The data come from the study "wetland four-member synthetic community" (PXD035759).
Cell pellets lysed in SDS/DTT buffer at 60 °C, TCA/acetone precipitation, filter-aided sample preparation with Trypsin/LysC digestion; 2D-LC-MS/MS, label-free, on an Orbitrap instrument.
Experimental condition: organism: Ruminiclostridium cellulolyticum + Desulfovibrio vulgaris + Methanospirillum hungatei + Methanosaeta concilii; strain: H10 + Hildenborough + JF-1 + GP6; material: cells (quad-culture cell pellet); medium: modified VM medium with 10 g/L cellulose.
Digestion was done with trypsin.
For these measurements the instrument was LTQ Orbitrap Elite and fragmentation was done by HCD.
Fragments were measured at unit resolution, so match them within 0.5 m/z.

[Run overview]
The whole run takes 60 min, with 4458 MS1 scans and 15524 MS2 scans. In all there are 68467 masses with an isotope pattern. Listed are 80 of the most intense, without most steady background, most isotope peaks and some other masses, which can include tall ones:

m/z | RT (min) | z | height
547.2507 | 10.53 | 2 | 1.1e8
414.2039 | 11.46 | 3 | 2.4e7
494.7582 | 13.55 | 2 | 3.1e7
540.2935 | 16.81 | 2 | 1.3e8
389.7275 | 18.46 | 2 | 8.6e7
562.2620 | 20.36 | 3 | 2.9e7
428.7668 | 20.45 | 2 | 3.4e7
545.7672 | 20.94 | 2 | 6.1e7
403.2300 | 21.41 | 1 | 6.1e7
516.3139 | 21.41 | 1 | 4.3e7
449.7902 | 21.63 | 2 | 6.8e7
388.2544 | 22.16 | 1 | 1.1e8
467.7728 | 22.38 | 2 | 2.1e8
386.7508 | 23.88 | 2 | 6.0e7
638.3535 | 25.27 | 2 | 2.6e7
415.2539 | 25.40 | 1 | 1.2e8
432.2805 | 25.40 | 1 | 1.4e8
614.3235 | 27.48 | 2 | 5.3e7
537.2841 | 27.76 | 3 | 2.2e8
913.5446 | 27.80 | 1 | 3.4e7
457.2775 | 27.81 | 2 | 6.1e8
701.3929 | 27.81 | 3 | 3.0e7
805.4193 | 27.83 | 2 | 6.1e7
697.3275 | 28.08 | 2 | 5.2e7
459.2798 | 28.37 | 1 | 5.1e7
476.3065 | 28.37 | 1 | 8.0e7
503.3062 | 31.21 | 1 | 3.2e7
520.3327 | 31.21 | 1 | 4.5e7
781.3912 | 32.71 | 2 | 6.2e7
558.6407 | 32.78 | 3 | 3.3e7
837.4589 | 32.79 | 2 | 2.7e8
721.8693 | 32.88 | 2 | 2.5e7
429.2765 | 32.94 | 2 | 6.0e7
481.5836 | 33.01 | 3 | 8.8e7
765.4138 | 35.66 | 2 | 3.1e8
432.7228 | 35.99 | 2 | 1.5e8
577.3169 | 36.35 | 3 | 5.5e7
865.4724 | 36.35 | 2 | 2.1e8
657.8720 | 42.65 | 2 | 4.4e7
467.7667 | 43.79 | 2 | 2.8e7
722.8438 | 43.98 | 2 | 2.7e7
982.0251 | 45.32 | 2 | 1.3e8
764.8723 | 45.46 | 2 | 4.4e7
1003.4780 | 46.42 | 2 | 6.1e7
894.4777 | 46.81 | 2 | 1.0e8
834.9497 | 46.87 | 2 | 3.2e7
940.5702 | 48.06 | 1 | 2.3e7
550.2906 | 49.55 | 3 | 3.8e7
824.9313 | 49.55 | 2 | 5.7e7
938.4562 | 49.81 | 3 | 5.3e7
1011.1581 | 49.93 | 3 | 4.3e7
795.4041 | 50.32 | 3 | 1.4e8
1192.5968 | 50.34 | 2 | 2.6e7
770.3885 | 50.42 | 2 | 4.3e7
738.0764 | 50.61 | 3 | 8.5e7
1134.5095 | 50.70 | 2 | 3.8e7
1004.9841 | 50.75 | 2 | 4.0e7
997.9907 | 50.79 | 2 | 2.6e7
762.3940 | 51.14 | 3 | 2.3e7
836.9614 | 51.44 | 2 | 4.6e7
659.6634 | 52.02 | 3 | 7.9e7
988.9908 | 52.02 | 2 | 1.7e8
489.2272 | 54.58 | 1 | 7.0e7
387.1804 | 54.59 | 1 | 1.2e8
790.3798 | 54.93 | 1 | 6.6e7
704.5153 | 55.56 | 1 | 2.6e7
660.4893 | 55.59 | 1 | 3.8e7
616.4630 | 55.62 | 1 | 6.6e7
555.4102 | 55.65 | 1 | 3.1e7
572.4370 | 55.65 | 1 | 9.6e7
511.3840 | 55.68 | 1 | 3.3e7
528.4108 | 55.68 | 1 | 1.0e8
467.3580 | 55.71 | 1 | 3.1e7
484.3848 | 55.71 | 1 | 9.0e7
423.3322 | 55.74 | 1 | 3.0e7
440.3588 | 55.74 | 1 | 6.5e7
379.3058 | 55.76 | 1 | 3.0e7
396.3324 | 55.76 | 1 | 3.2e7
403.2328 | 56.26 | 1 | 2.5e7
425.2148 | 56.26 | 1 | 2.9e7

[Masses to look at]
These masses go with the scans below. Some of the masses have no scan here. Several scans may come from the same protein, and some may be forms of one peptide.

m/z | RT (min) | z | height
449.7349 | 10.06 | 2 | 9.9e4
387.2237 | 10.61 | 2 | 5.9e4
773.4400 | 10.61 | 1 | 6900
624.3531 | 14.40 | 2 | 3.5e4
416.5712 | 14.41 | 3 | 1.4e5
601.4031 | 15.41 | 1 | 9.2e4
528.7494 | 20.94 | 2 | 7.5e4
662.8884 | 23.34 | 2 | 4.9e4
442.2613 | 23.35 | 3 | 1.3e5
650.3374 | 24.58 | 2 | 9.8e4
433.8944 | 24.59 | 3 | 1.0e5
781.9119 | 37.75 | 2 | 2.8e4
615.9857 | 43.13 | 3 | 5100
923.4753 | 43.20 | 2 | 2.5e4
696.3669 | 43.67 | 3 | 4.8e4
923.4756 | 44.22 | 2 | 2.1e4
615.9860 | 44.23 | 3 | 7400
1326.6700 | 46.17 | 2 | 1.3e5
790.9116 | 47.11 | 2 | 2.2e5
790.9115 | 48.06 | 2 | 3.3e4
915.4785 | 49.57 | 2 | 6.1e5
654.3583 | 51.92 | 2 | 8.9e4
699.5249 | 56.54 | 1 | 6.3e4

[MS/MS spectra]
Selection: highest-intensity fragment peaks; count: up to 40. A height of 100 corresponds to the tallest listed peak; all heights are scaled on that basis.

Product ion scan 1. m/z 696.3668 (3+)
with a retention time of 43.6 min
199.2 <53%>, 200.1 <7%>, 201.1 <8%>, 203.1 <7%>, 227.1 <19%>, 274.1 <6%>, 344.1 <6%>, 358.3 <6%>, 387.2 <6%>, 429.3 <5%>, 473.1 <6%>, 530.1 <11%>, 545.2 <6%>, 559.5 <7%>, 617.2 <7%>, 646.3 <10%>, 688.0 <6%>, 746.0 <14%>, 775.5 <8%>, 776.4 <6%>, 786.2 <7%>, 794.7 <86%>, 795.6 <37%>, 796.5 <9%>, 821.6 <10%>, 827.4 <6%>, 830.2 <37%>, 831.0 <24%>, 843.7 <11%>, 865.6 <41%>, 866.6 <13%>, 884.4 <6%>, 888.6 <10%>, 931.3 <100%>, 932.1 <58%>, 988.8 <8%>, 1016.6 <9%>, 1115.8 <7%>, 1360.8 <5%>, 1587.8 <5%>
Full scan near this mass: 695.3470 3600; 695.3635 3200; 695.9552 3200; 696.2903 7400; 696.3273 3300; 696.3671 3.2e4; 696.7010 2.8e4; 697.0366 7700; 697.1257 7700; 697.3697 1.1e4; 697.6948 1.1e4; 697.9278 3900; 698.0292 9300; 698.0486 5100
Possible identities:
1. IIMAAPMDEVQLETLREK (prob. 0.99)
Peak identities: 199.2 a2; 227.1 b2; 358.3 b3; 429.3 b4; 530.1 y13+++; 646.3 y5; 746.0 y12++; 775.5 y6; 794.7 y13++; 830.2 y14++; 865.6 y15++; 888.6 y7; 931.3 y16++; 1016.6 y8; 1115.8 y9; 1587.8 y13

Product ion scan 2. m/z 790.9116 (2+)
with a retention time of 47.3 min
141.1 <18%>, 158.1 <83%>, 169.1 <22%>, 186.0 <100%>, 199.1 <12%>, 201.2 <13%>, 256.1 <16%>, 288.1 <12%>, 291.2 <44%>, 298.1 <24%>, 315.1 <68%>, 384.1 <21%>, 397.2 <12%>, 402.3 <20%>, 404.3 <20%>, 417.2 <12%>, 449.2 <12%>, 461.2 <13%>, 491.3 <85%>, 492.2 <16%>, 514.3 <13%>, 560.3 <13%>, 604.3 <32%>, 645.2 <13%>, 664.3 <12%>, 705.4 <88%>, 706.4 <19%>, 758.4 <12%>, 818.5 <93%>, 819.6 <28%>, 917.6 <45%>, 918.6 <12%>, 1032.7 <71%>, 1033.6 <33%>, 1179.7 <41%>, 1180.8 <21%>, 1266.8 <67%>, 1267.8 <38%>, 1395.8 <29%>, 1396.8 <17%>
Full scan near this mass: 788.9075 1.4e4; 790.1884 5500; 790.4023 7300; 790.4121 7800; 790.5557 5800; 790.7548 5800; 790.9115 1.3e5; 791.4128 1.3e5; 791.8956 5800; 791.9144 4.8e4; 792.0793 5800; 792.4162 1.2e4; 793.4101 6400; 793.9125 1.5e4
Possible identities:
1. NAESFDVITISIGSK (prob. 0.99)
Peak identities: 158.1 a2; 169.1 b2-NH3; 186.0 b2; 291.2 y3; 298.1 b3-NH3; 315.1 b3; 384.1 b4-H2O; 402.3 b4; 404.3 y4; 491.3 y5; 492.2 y5 M+1; 604.3 y6; 664.3 b6; 705.4 y7; 706.4 y7 M+1; 818.5 y8; 819.6 y8 M+1; 917.6 y9; 918.6 y9 M+1; 1032.7 y10; 1033.6 y10 M+1; 1179.7 y11; 1180.8 y11 M+1; 1266.8 y12; 1267.8 y12 M+1; 1395.8 y13; 1396.8 y13 M+1

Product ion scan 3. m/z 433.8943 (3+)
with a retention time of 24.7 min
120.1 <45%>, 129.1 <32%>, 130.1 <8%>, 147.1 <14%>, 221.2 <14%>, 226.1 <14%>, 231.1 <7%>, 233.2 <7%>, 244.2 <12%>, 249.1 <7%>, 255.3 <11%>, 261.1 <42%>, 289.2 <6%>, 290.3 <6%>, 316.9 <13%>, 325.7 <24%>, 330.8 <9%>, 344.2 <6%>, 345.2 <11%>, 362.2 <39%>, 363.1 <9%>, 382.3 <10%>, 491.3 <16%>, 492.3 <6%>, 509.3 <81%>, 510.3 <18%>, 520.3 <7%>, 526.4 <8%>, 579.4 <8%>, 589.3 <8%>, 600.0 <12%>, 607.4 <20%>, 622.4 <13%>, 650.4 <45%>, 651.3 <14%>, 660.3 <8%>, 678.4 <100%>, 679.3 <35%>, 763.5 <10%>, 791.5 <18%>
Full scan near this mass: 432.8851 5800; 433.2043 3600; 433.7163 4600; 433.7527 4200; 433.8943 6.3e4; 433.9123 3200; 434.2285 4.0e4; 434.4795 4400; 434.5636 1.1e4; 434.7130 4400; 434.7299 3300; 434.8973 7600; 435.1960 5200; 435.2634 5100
Possible identities:
1. TFRDSAIFTNK (prob. 0.99)
Peak identities: 120.1 immonium F; 129.1 y1-H2O; 147.1 y1; 221.2 a2; 231.1 b2-H2O; 244.2 y2-NH3; 249.1 b2; 255.3 y4++; 261.1 y2; 330.8 b6-H2O++; 344.2 y3-H2O; 362.2 y3; 363.1 y3 M+1; 491.3 y4-H2O; 509.3 y4; 510.3 y4 M+1; 526.4 y9++; 589.3 b5-H2O; 600.0 y10++; 607.4 b5; 622.4 y5; 660.3 b6-H2O; 678.4 b6; 679.3 b6 M+1; 763.5 y7-NH3 or a7; 791.5 b7

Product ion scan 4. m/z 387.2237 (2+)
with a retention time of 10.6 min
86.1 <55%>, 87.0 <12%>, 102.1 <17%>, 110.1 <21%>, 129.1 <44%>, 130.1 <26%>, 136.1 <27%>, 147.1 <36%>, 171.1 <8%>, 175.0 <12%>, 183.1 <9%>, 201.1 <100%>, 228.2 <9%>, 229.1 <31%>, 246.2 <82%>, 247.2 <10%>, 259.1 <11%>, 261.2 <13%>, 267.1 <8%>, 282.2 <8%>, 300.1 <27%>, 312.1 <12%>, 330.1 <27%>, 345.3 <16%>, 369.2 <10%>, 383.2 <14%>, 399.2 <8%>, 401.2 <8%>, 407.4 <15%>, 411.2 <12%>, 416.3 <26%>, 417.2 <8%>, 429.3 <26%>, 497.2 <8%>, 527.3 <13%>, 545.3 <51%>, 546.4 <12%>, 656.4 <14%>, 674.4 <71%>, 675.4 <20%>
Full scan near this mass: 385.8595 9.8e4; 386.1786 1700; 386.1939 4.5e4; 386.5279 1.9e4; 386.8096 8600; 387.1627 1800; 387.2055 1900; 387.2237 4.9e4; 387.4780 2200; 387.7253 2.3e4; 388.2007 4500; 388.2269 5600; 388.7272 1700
Possible identities:
1. VEEAVVK (prob. 0.99)
Peak identities: 129.1 y1-H2O; 147.1 y1; 201.1 a2; 228.2 y2-H2O; 229.1 b2; 246.2 y2; 330.1 a3; 345.3 y3; 399.2 y4-NH3; 401.2 a4; 411.2 b4-H2O; 416.3 y4; 417.2 y4 M+1; 429.3 b4; 527.3 y5-H2O; 545.3 y5; 546.4 y5 M+1; 656.4 y6-H2O; 674.4 y6; 675.4 y6 M+1

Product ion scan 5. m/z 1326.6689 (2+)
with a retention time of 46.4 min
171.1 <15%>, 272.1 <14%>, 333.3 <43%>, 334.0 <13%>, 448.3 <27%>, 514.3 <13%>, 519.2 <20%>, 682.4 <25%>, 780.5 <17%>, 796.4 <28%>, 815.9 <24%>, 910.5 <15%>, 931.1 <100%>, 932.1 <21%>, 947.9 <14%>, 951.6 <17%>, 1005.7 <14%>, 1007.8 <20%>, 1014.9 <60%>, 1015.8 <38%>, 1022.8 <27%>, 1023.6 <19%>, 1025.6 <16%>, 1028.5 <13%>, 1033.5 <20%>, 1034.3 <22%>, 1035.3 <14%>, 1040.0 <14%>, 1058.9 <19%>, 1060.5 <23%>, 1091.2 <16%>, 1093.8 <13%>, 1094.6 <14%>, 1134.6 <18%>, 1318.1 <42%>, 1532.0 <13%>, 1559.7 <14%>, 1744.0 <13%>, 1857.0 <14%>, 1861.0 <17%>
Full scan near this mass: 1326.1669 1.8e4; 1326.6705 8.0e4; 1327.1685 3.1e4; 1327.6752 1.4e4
Possible identities: no peptide assigned

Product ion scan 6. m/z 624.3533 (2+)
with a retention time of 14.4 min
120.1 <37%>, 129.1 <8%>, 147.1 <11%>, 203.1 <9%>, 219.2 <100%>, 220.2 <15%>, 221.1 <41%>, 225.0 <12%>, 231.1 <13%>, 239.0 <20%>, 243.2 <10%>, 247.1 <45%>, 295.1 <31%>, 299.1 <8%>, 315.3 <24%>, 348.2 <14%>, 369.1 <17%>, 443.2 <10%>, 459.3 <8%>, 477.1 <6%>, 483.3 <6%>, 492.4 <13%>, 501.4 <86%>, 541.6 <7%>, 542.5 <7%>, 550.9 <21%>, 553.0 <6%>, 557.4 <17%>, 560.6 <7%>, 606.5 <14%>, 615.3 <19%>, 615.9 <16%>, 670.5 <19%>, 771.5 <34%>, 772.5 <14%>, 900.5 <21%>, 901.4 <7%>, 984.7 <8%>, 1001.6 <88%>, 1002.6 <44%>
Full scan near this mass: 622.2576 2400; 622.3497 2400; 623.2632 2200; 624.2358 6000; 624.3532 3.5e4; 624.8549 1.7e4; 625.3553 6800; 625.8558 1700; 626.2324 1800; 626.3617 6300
Possible identities:
1. FVTETINKPAK (prob. 0.99)
Peak identities: 129.1 y1-H2O; 147.1 y1; 219.2 a2; 247.1 b2; 315.3 y3; 348.2 b3; 443.2 y4; 459.3 b4-H2O; 477.1 b4; 492.4 y9-H2O++; 501.4 y9++; 550.9 y10++; 557.4 y5; 615.3 precursor-H2O++; 670.5 y6; 771.5 y7; 772.5 y7 M+1; 900.5 y8; 901.4 y8 M+1; 1001.6 y9; 1002.6 y9 M+1

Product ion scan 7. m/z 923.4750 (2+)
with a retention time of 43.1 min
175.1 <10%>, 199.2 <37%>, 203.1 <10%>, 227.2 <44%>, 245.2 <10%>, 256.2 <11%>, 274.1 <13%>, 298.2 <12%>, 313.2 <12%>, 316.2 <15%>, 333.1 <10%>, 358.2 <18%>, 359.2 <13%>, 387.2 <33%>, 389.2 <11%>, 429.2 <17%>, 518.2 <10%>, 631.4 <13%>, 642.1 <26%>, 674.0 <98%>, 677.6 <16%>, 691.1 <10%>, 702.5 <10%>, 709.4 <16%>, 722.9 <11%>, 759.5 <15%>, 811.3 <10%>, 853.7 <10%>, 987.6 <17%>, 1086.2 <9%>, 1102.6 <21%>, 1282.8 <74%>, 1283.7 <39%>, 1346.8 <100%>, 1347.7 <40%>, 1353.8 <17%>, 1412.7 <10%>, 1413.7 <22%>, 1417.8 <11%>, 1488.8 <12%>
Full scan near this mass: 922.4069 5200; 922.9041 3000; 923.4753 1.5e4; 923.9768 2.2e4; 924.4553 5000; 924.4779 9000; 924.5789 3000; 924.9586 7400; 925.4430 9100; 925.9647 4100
Against scan 1, this peptide measures about 241.14 Da lighter. Recurring here: scan 1's b2, b3 and b4. Moved by the same mass, divided by the ion's charge: scan 1's y13 to 1346.8 (y11 here), y13++ to 674.0 (y11++ here), y14++ to 709.4 (y12++ here).
Possible identities:
1. IIMAAPM(ox)DEVQLETLR (prob. 0.99)
Peak identities: 175.1 y1; 199.2 a2; 227.2 b2; 358.2 b3; 389.2 y3; 429.2 b4; 518.2 y4; 631.4 y5; 674.0 y11++; 709.4 y12++; 759.5 y6; 987.6 y8; 1102.6 y9; 1346.8 y11; 1347.7 y11 M+1; 1417.8 y12; 1488.8 y13

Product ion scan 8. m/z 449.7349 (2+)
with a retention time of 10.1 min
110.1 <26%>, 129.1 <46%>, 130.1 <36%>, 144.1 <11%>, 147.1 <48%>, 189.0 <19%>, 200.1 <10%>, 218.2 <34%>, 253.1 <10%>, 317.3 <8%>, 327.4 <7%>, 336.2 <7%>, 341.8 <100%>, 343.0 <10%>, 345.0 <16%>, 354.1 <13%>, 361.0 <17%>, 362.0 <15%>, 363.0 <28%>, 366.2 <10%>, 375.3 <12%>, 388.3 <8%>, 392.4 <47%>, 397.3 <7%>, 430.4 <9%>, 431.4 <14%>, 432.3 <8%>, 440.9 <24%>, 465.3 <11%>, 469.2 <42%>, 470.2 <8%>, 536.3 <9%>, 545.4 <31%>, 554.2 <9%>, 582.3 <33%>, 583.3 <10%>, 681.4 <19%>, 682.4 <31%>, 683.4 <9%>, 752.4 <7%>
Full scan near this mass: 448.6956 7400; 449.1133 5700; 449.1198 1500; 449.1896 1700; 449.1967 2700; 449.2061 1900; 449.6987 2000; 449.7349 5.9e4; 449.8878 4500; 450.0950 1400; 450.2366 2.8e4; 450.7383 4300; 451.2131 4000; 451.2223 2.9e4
Possible identities:
1. DTHDIVAK (prob. 0.99)
Peak identities: 110.1 immonium H; 129.1 y1-H2O; 147.1 y1; 189.0 a2; 200.1 y2-H2O; 218.2 y2; 317.3 y3; 336.2 b3-H2O; 341.8 y6++; 354.1 b3; 392.4 y7++; 430.4 y4; 440.9 precursor-H2O++; 469.2 b4; 470.2 b4 M+1; 545.4 y5; 582.3 b5; 583.3 b5 M+1; 681.4 b6; 682.4 y6; 683.4 y6 M+1; 752.4 b7

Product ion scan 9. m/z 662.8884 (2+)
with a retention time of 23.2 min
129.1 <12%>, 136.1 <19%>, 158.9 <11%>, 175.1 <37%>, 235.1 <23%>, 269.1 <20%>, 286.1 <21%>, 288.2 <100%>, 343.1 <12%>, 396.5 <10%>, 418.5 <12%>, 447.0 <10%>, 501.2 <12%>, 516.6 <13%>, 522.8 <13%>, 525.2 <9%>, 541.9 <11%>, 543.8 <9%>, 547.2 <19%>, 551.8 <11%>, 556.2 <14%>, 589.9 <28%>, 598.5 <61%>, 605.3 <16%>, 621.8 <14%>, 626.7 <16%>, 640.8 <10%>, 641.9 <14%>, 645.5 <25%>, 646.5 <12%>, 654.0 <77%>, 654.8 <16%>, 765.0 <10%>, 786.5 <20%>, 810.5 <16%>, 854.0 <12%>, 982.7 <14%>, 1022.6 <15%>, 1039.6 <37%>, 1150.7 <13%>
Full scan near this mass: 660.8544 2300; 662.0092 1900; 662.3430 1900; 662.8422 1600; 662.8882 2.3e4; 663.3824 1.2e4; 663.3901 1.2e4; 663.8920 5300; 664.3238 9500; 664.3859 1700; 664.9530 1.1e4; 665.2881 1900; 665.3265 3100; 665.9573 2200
Possible identities:
1. ERGPVATVLVQR (prob. 0.99)
Peak identities: 175.1 y1; 269.1 b2-NH3; 286.1 b2; 343.1 b3; 598.5 y11++; 654.0 precursor-H2O++; 786.5 y7; 810.5 b8; 982.7 y9; 1022.6 b10; 1039.6 y10; 1150.7 b11

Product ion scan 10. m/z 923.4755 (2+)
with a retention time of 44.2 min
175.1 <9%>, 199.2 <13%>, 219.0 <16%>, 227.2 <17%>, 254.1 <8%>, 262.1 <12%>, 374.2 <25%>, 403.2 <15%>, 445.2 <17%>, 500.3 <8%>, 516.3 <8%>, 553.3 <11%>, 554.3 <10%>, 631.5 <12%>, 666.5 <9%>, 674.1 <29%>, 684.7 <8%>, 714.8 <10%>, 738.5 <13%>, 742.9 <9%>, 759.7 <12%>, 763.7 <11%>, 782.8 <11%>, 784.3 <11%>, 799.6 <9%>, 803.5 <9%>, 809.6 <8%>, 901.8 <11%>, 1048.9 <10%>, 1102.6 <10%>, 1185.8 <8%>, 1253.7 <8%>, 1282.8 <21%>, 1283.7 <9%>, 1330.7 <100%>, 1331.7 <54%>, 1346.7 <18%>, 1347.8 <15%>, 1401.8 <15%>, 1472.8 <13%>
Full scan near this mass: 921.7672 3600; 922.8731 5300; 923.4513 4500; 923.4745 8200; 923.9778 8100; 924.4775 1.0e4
The same precursor as scan 7. A modification may sit on another residue here, which would move the fragments between the two sites. The peaks in common include that scan's b2, y1, y5, y6 and y9.
Possible identities:
1. IIM(ox)AAPMDEVQLETLR (prob. 0.99)
Peak identities: 175.1 y1; 199.2 a2; 227.2 b2; 374.2 b3; 445.2 b4; 500.3 y4-H2O; 516.3 b5; 631.5 y5; 759.7 y6; 1102.6 y9; 1330.7 y11; 1331.7 y11 M+1; 1401.8 y12; 1472.8 y13

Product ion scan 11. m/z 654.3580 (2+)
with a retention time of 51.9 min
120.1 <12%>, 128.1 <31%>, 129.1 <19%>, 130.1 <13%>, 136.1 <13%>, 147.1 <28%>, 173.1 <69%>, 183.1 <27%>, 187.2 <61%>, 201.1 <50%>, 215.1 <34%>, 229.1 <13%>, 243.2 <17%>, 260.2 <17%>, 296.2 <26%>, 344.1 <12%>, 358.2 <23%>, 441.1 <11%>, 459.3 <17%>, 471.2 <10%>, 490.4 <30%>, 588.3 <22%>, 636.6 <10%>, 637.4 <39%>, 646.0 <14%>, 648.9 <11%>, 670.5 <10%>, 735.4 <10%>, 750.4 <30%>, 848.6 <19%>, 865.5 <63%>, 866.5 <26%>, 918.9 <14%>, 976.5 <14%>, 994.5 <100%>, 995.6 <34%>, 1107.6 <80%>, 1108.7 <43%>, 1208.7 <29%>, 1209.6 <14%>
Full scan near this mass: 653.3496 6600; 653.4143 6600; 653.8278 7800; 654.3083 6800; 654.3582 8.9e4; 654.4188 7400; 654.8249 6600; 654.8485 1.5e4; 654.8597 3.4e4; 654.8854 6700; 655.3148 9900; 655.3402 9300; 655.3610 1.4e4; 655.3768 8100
Possible identities:
1. VTLEDLFTQ(deam)IK (prob. 0.98)
Peak identities: 120.1 immonium F; 147.1 y1; 173.1 a2; 183.1 b2-H2O; 201.1 b2; 243.2 y2-NH3; 260.2 y2; 296.2 b3-H2O; 490.4 y4; 637.4 y5; 750.4 y6; 865.5 y7; 866.5 y7 M+1; 976.5 y8-H2O; 994.5 y8; 995.6 y8 M+1; 1107.6 y9; 1108.7 y9 M+1; 1208.7 y10; 1209.6 y10 M+1

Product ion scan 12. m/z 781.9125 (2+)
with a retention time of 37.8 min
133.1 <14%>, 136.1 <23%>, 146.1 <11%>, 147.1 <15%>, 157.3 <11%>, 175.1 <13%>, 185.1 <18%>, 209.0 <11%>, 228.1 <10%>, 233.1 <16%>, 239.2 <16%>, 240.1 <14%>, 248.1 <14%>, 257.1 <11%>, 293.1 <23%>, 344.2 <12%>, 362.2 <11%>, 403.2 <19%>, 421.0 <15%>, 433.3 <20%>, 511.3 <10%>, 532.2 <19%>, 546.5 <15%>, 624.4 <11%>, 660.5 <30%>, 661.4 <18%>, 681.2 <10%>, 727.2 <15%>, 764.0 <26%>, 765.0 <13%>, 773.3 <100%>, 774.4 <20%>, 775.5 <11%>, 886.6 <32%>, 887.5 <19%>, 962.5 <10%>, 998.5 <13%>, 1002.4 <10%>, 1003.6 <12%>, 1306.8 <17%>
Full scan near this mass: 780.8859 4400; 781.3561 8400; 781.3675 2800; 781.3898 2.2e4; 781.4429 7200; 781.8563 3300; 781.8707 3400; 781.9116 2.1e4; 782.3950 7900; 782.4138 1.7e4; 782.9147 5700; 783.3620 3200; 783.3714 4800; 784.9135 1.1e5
Possible identities:
1. QQYEQLINLANTK (prob. 0.99)
Peak identities: 136.1 immonium Y; 147.1 y1; 239.2 b2-H2O; 248.1 y2; 257.1 b2; 344.2 y3-H2O; 362.2 y3; 403.2 b3-NH3; 433.3 y4; 532.2 b4-NH3; 546.5 y5; 660.5 y6; 886.6 y8; 887.5 y8 M+1; 1306.8 y11

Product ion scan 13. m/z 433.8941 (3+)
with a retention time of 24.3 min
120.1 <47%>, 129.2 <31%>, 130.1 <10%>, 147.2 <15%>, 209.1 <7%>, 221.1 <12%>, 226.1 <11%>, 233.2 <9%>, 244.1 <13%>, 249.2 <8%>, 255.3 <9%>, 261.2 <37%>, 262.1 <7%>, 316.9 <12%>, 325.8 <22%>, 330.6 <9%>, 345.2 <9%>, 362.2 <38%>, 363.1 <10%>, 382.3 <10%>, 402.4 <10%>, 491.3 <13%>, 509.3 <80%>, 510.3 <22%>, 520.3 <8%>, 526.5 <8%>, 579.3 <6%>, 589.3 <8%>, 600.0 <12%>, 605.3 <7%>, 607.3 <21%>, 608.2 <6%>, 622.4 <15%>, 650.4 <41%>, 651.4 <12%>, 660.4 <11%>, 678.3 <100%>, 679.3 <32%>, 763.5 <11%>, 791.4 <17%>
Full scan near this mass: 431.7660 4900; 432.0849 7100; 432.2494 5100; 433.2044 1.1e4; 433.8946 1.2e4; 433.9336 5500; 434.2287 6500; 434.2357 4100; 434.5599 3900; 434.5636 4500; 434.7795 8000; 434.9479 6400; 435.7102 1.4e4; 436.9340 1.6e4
Same precursor as scan 3 and at about the same time. Shared peaks include scan 3's y1, y2, y3, y4, y4++, y5, y9++ and y10++.
Possible identities:
1. TFRDSAIFTNK (prob. 0.99)
Peak identities: 120.1 immonium F; 129.2 y1-H2O; 147.2 y1; 221.1 a2; 244.1 y2-NH3; 249.2 b2; 255.3 y4++; 261.2 y2; 345.2 y3-NH3; 362.2 y3; 363.1 y3 M+1; 491.3 y4-H2O; 509.3 y4; 510.3 y4 M+1; 520.3 b4 or b9++; 526.5 y9++; 579.3 a5; 589.3 b5-H2O; 600.0 y10++; 605.3 y5-NH3; 607.3 b5; 608.2 b5 M+1; 622.4 y5; 660.4 b6-H2O; 678.3 b6; 679.3 b6 M+1; 763.5 y7-NH3 or a7; 791.4 b7

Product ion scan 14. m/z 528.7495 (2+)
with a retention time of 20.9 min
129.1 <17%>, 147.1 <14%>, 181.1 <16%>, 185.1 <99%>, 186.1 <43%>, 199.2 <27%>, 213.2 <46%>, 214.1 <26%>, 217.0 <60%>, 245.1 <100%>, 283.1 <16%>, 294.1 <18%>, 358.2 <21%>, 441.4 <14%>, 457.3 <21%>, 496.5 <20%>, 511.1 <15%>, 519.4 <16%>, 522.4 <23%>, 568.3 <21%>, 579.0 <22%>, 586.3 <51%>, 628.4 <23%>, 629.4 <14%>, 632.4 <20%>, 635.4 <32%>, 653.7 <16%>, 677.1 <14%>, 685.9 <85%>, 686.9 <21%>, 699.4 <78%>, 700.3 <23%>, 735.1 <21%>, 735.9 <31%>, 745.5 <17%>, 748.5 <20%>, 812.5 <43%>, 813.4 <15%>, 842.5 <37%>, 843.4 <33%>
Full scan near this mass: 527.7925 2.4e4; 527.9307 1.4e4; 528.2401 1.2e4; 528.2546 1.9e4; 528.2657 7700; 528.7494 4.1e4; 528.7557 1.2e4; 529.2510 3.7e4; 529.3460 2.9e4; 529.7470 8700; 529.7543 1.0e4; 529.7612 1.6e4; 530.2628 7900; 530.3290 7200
Possible identities:
1. DEIIEYM(ox)K (prob. 0.99)
Peak identities: 129.1 y1-H2O; 147.1 y1; 217.0 a2; 245.1 b2; 294.1 y2; 358.2 b3; 457.3 y3; 568.3 y4-H2O; 586.3 y4; 699.4 y5; 700.3 y5 M+1; 812.5 y6; 813.4 y6 M+1

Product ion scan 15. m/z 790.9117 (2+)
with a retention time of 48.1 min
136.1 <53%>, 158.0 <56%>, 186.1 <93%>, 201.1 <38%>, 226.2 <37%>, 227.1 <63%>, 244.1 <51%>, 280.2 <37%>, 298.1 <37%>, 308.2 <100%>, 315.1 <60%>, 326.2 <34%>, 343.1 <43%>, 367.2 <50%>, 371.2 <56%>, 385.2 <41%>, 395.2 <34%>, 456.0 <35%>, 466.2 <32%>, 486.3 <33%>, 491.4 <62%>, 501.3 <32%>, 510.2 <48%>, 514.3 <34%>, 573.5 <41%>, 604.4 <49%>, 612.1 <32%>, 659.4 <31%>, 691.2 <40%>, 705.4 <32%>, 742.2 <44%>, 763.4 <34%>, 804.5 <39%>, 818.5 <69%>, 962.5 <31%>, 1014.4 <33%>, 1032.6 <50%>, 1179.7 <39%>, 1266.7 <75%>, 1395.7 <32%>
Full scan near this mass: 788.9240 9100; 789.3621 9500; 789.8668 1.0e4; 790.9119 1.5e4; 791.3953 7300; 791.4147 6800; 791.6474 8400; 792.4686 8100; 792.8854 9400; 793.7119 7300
The same precursor as scan 2. The peaks in common include scan 2's y5, y6, y7, y8, y10, y11, y12 and y13.
Possible identities:
1. NAESFDVITISIGSK (prob. 0.99)
Peak identities: 158.0 a2; 186.1 b2; 298.1 b3-NH3; 315.1 b3; 491.4 y5; 604.4 y6; 705.4 y7; 763.4 b7; 818.5 y8; 1032.6 y10; 1179.7 y11; 1266.7 y12; 1395.7 y13

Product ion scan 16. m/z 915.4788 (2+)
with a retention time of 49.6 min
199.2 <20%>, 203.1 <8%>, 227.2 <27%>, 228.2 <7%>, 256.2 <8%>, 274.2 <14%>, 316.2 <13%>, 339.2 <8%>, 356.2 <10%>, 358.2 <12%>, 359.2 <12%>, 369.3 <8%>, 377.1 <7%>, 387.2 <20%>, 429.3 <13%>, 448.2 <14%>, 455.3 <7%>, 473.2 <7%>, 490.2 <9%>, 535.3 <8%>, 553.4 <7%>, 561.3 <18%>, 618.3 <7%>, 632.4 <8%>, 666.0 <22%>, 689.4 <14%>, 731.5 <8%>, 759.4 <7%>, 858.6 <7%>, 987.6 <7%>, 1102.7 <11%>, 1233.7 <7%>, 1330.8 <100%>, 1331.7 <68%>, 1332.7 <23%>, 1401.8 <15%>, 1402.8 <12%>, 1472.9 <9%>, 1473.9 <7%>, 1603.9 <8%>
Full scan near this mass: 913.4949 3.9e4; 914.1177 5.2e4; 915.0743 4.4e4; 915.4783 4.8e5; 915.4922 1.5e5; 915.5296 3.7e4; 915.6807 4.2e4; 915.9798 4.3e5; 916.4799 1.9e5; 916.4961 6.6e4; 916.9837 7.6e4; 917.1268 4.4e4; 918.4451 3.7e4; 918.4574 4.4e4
Relative to scan 7, this peptide measures about 15.99 Da lighter. Recurring here: that scan's b2, b3, b4, y6, y8 and y9. Moved by the same mass, divided by the ion's charge: scan 7's y11 to 1330.8, y11++ to 666.0, y12 to 1401.8, y13 to 1472.9.
Possible identities:
1. IIMAAPMDEVQLETLR (prob. 0.99)
Peak identities: 199.2 a2; 227.2 b2; 358.2 b3; 429.3 b4; 666.0 y11++; 759.4 y6; 858.6 y7; 987.6 y8; 1102.7 y9; 1233.7 y10; 1330.8 y11; 1331.7 y11 M+1; 1401.8 y12; 1402.8 y12 M+1; 1472.9 y13; 1473.9 y13 M+1; 1603.9 y14

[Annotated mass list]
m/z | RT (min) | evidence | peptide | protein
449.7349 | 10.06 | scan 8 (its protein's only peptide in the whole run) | DTHDIVAK | dapA (rests on one peptide)
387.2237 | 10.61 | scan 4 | VEEAVVK | secF
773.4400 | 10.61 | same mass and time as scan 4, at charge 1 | VEEAVVK | secF
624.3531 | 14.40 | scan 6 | FVTETINKPAK | secF
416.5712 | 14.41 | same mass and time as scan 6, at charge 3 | FVTETINKPAK | secF
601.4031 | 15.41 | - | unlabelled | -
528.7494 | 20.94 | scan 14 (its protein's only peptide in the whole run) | DEIIEYM(ox)K | Stage II sporulation protein R (B8I599) (rests on one peptide)
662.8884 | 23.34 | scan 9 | ERGPVATVLVQR | infB
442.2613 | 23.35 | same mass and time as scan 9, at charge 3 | ERGPVATVLVQR | infB
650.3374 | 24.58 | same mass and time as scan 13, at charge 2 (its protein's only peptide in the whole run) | TFRDSAIFTNK | Bacterial Pleckstrin homology domain-containing protein (B8I0F4) (rests on one peptide)
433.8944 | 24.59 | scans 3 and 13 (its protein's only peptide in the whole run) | TFRDSAIFTNK | Bacterial Pleckstrin homology domain-containing protein (B8I0F4) (rests on one peptide)
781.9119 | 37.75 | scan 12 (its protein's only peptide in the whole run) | QQYEQLINLANTK | Flagellar hook-associated protein FlgL, putative (Q72EP9) (rests on one peptide)
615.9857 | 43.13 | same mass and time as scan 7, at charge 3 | IIMAAPM(ox)DEVQLETLR | atpH
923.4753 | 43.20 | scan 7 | IIMAAPM(ox)DEVQLETLR | atpH
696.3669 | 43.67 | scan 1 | IIMAAPMDEVQLETLREK | atpH
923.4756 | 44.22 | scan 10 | IIM(ox)AAPMDEVQLETLR | atpH
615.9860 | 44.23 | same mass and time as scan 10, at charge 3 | IIM(ox)AAPMDEVQLETLR | atpH
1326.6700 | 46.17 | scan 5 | unlabelled | -
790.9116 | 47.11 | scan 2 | NAESFDVITISIGSK | secF
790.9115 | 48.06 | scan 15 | NAESFDVITISIGSK | secF
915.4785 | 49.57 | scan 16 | IIMAAPMDEVQLETLR | atpH
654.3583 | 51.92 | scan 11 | VTLEDLFTQ(deam)IK | infB
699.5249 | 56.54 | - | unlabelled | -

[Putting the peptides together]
- Scans 1, 7, 10 and 16: 2 peptides of ATP synthase subunit delta (atpH, B8I576). These scans cover residues 108-125 of its 175 residues.
- Scans 2, 4, 6 and 15: 3 peptides of Protein-export membrane protein SecF (secF, B8I6M7). These scans cover residues 67-77, 91-105 and 116-122 of its 327 residues.
- Scans 9 and 11: 2 peptides of Translation initiation factor IF-2 (infB, B8I6E7). These scans cover residues 851-862 and 946-956 of its 1161 residues.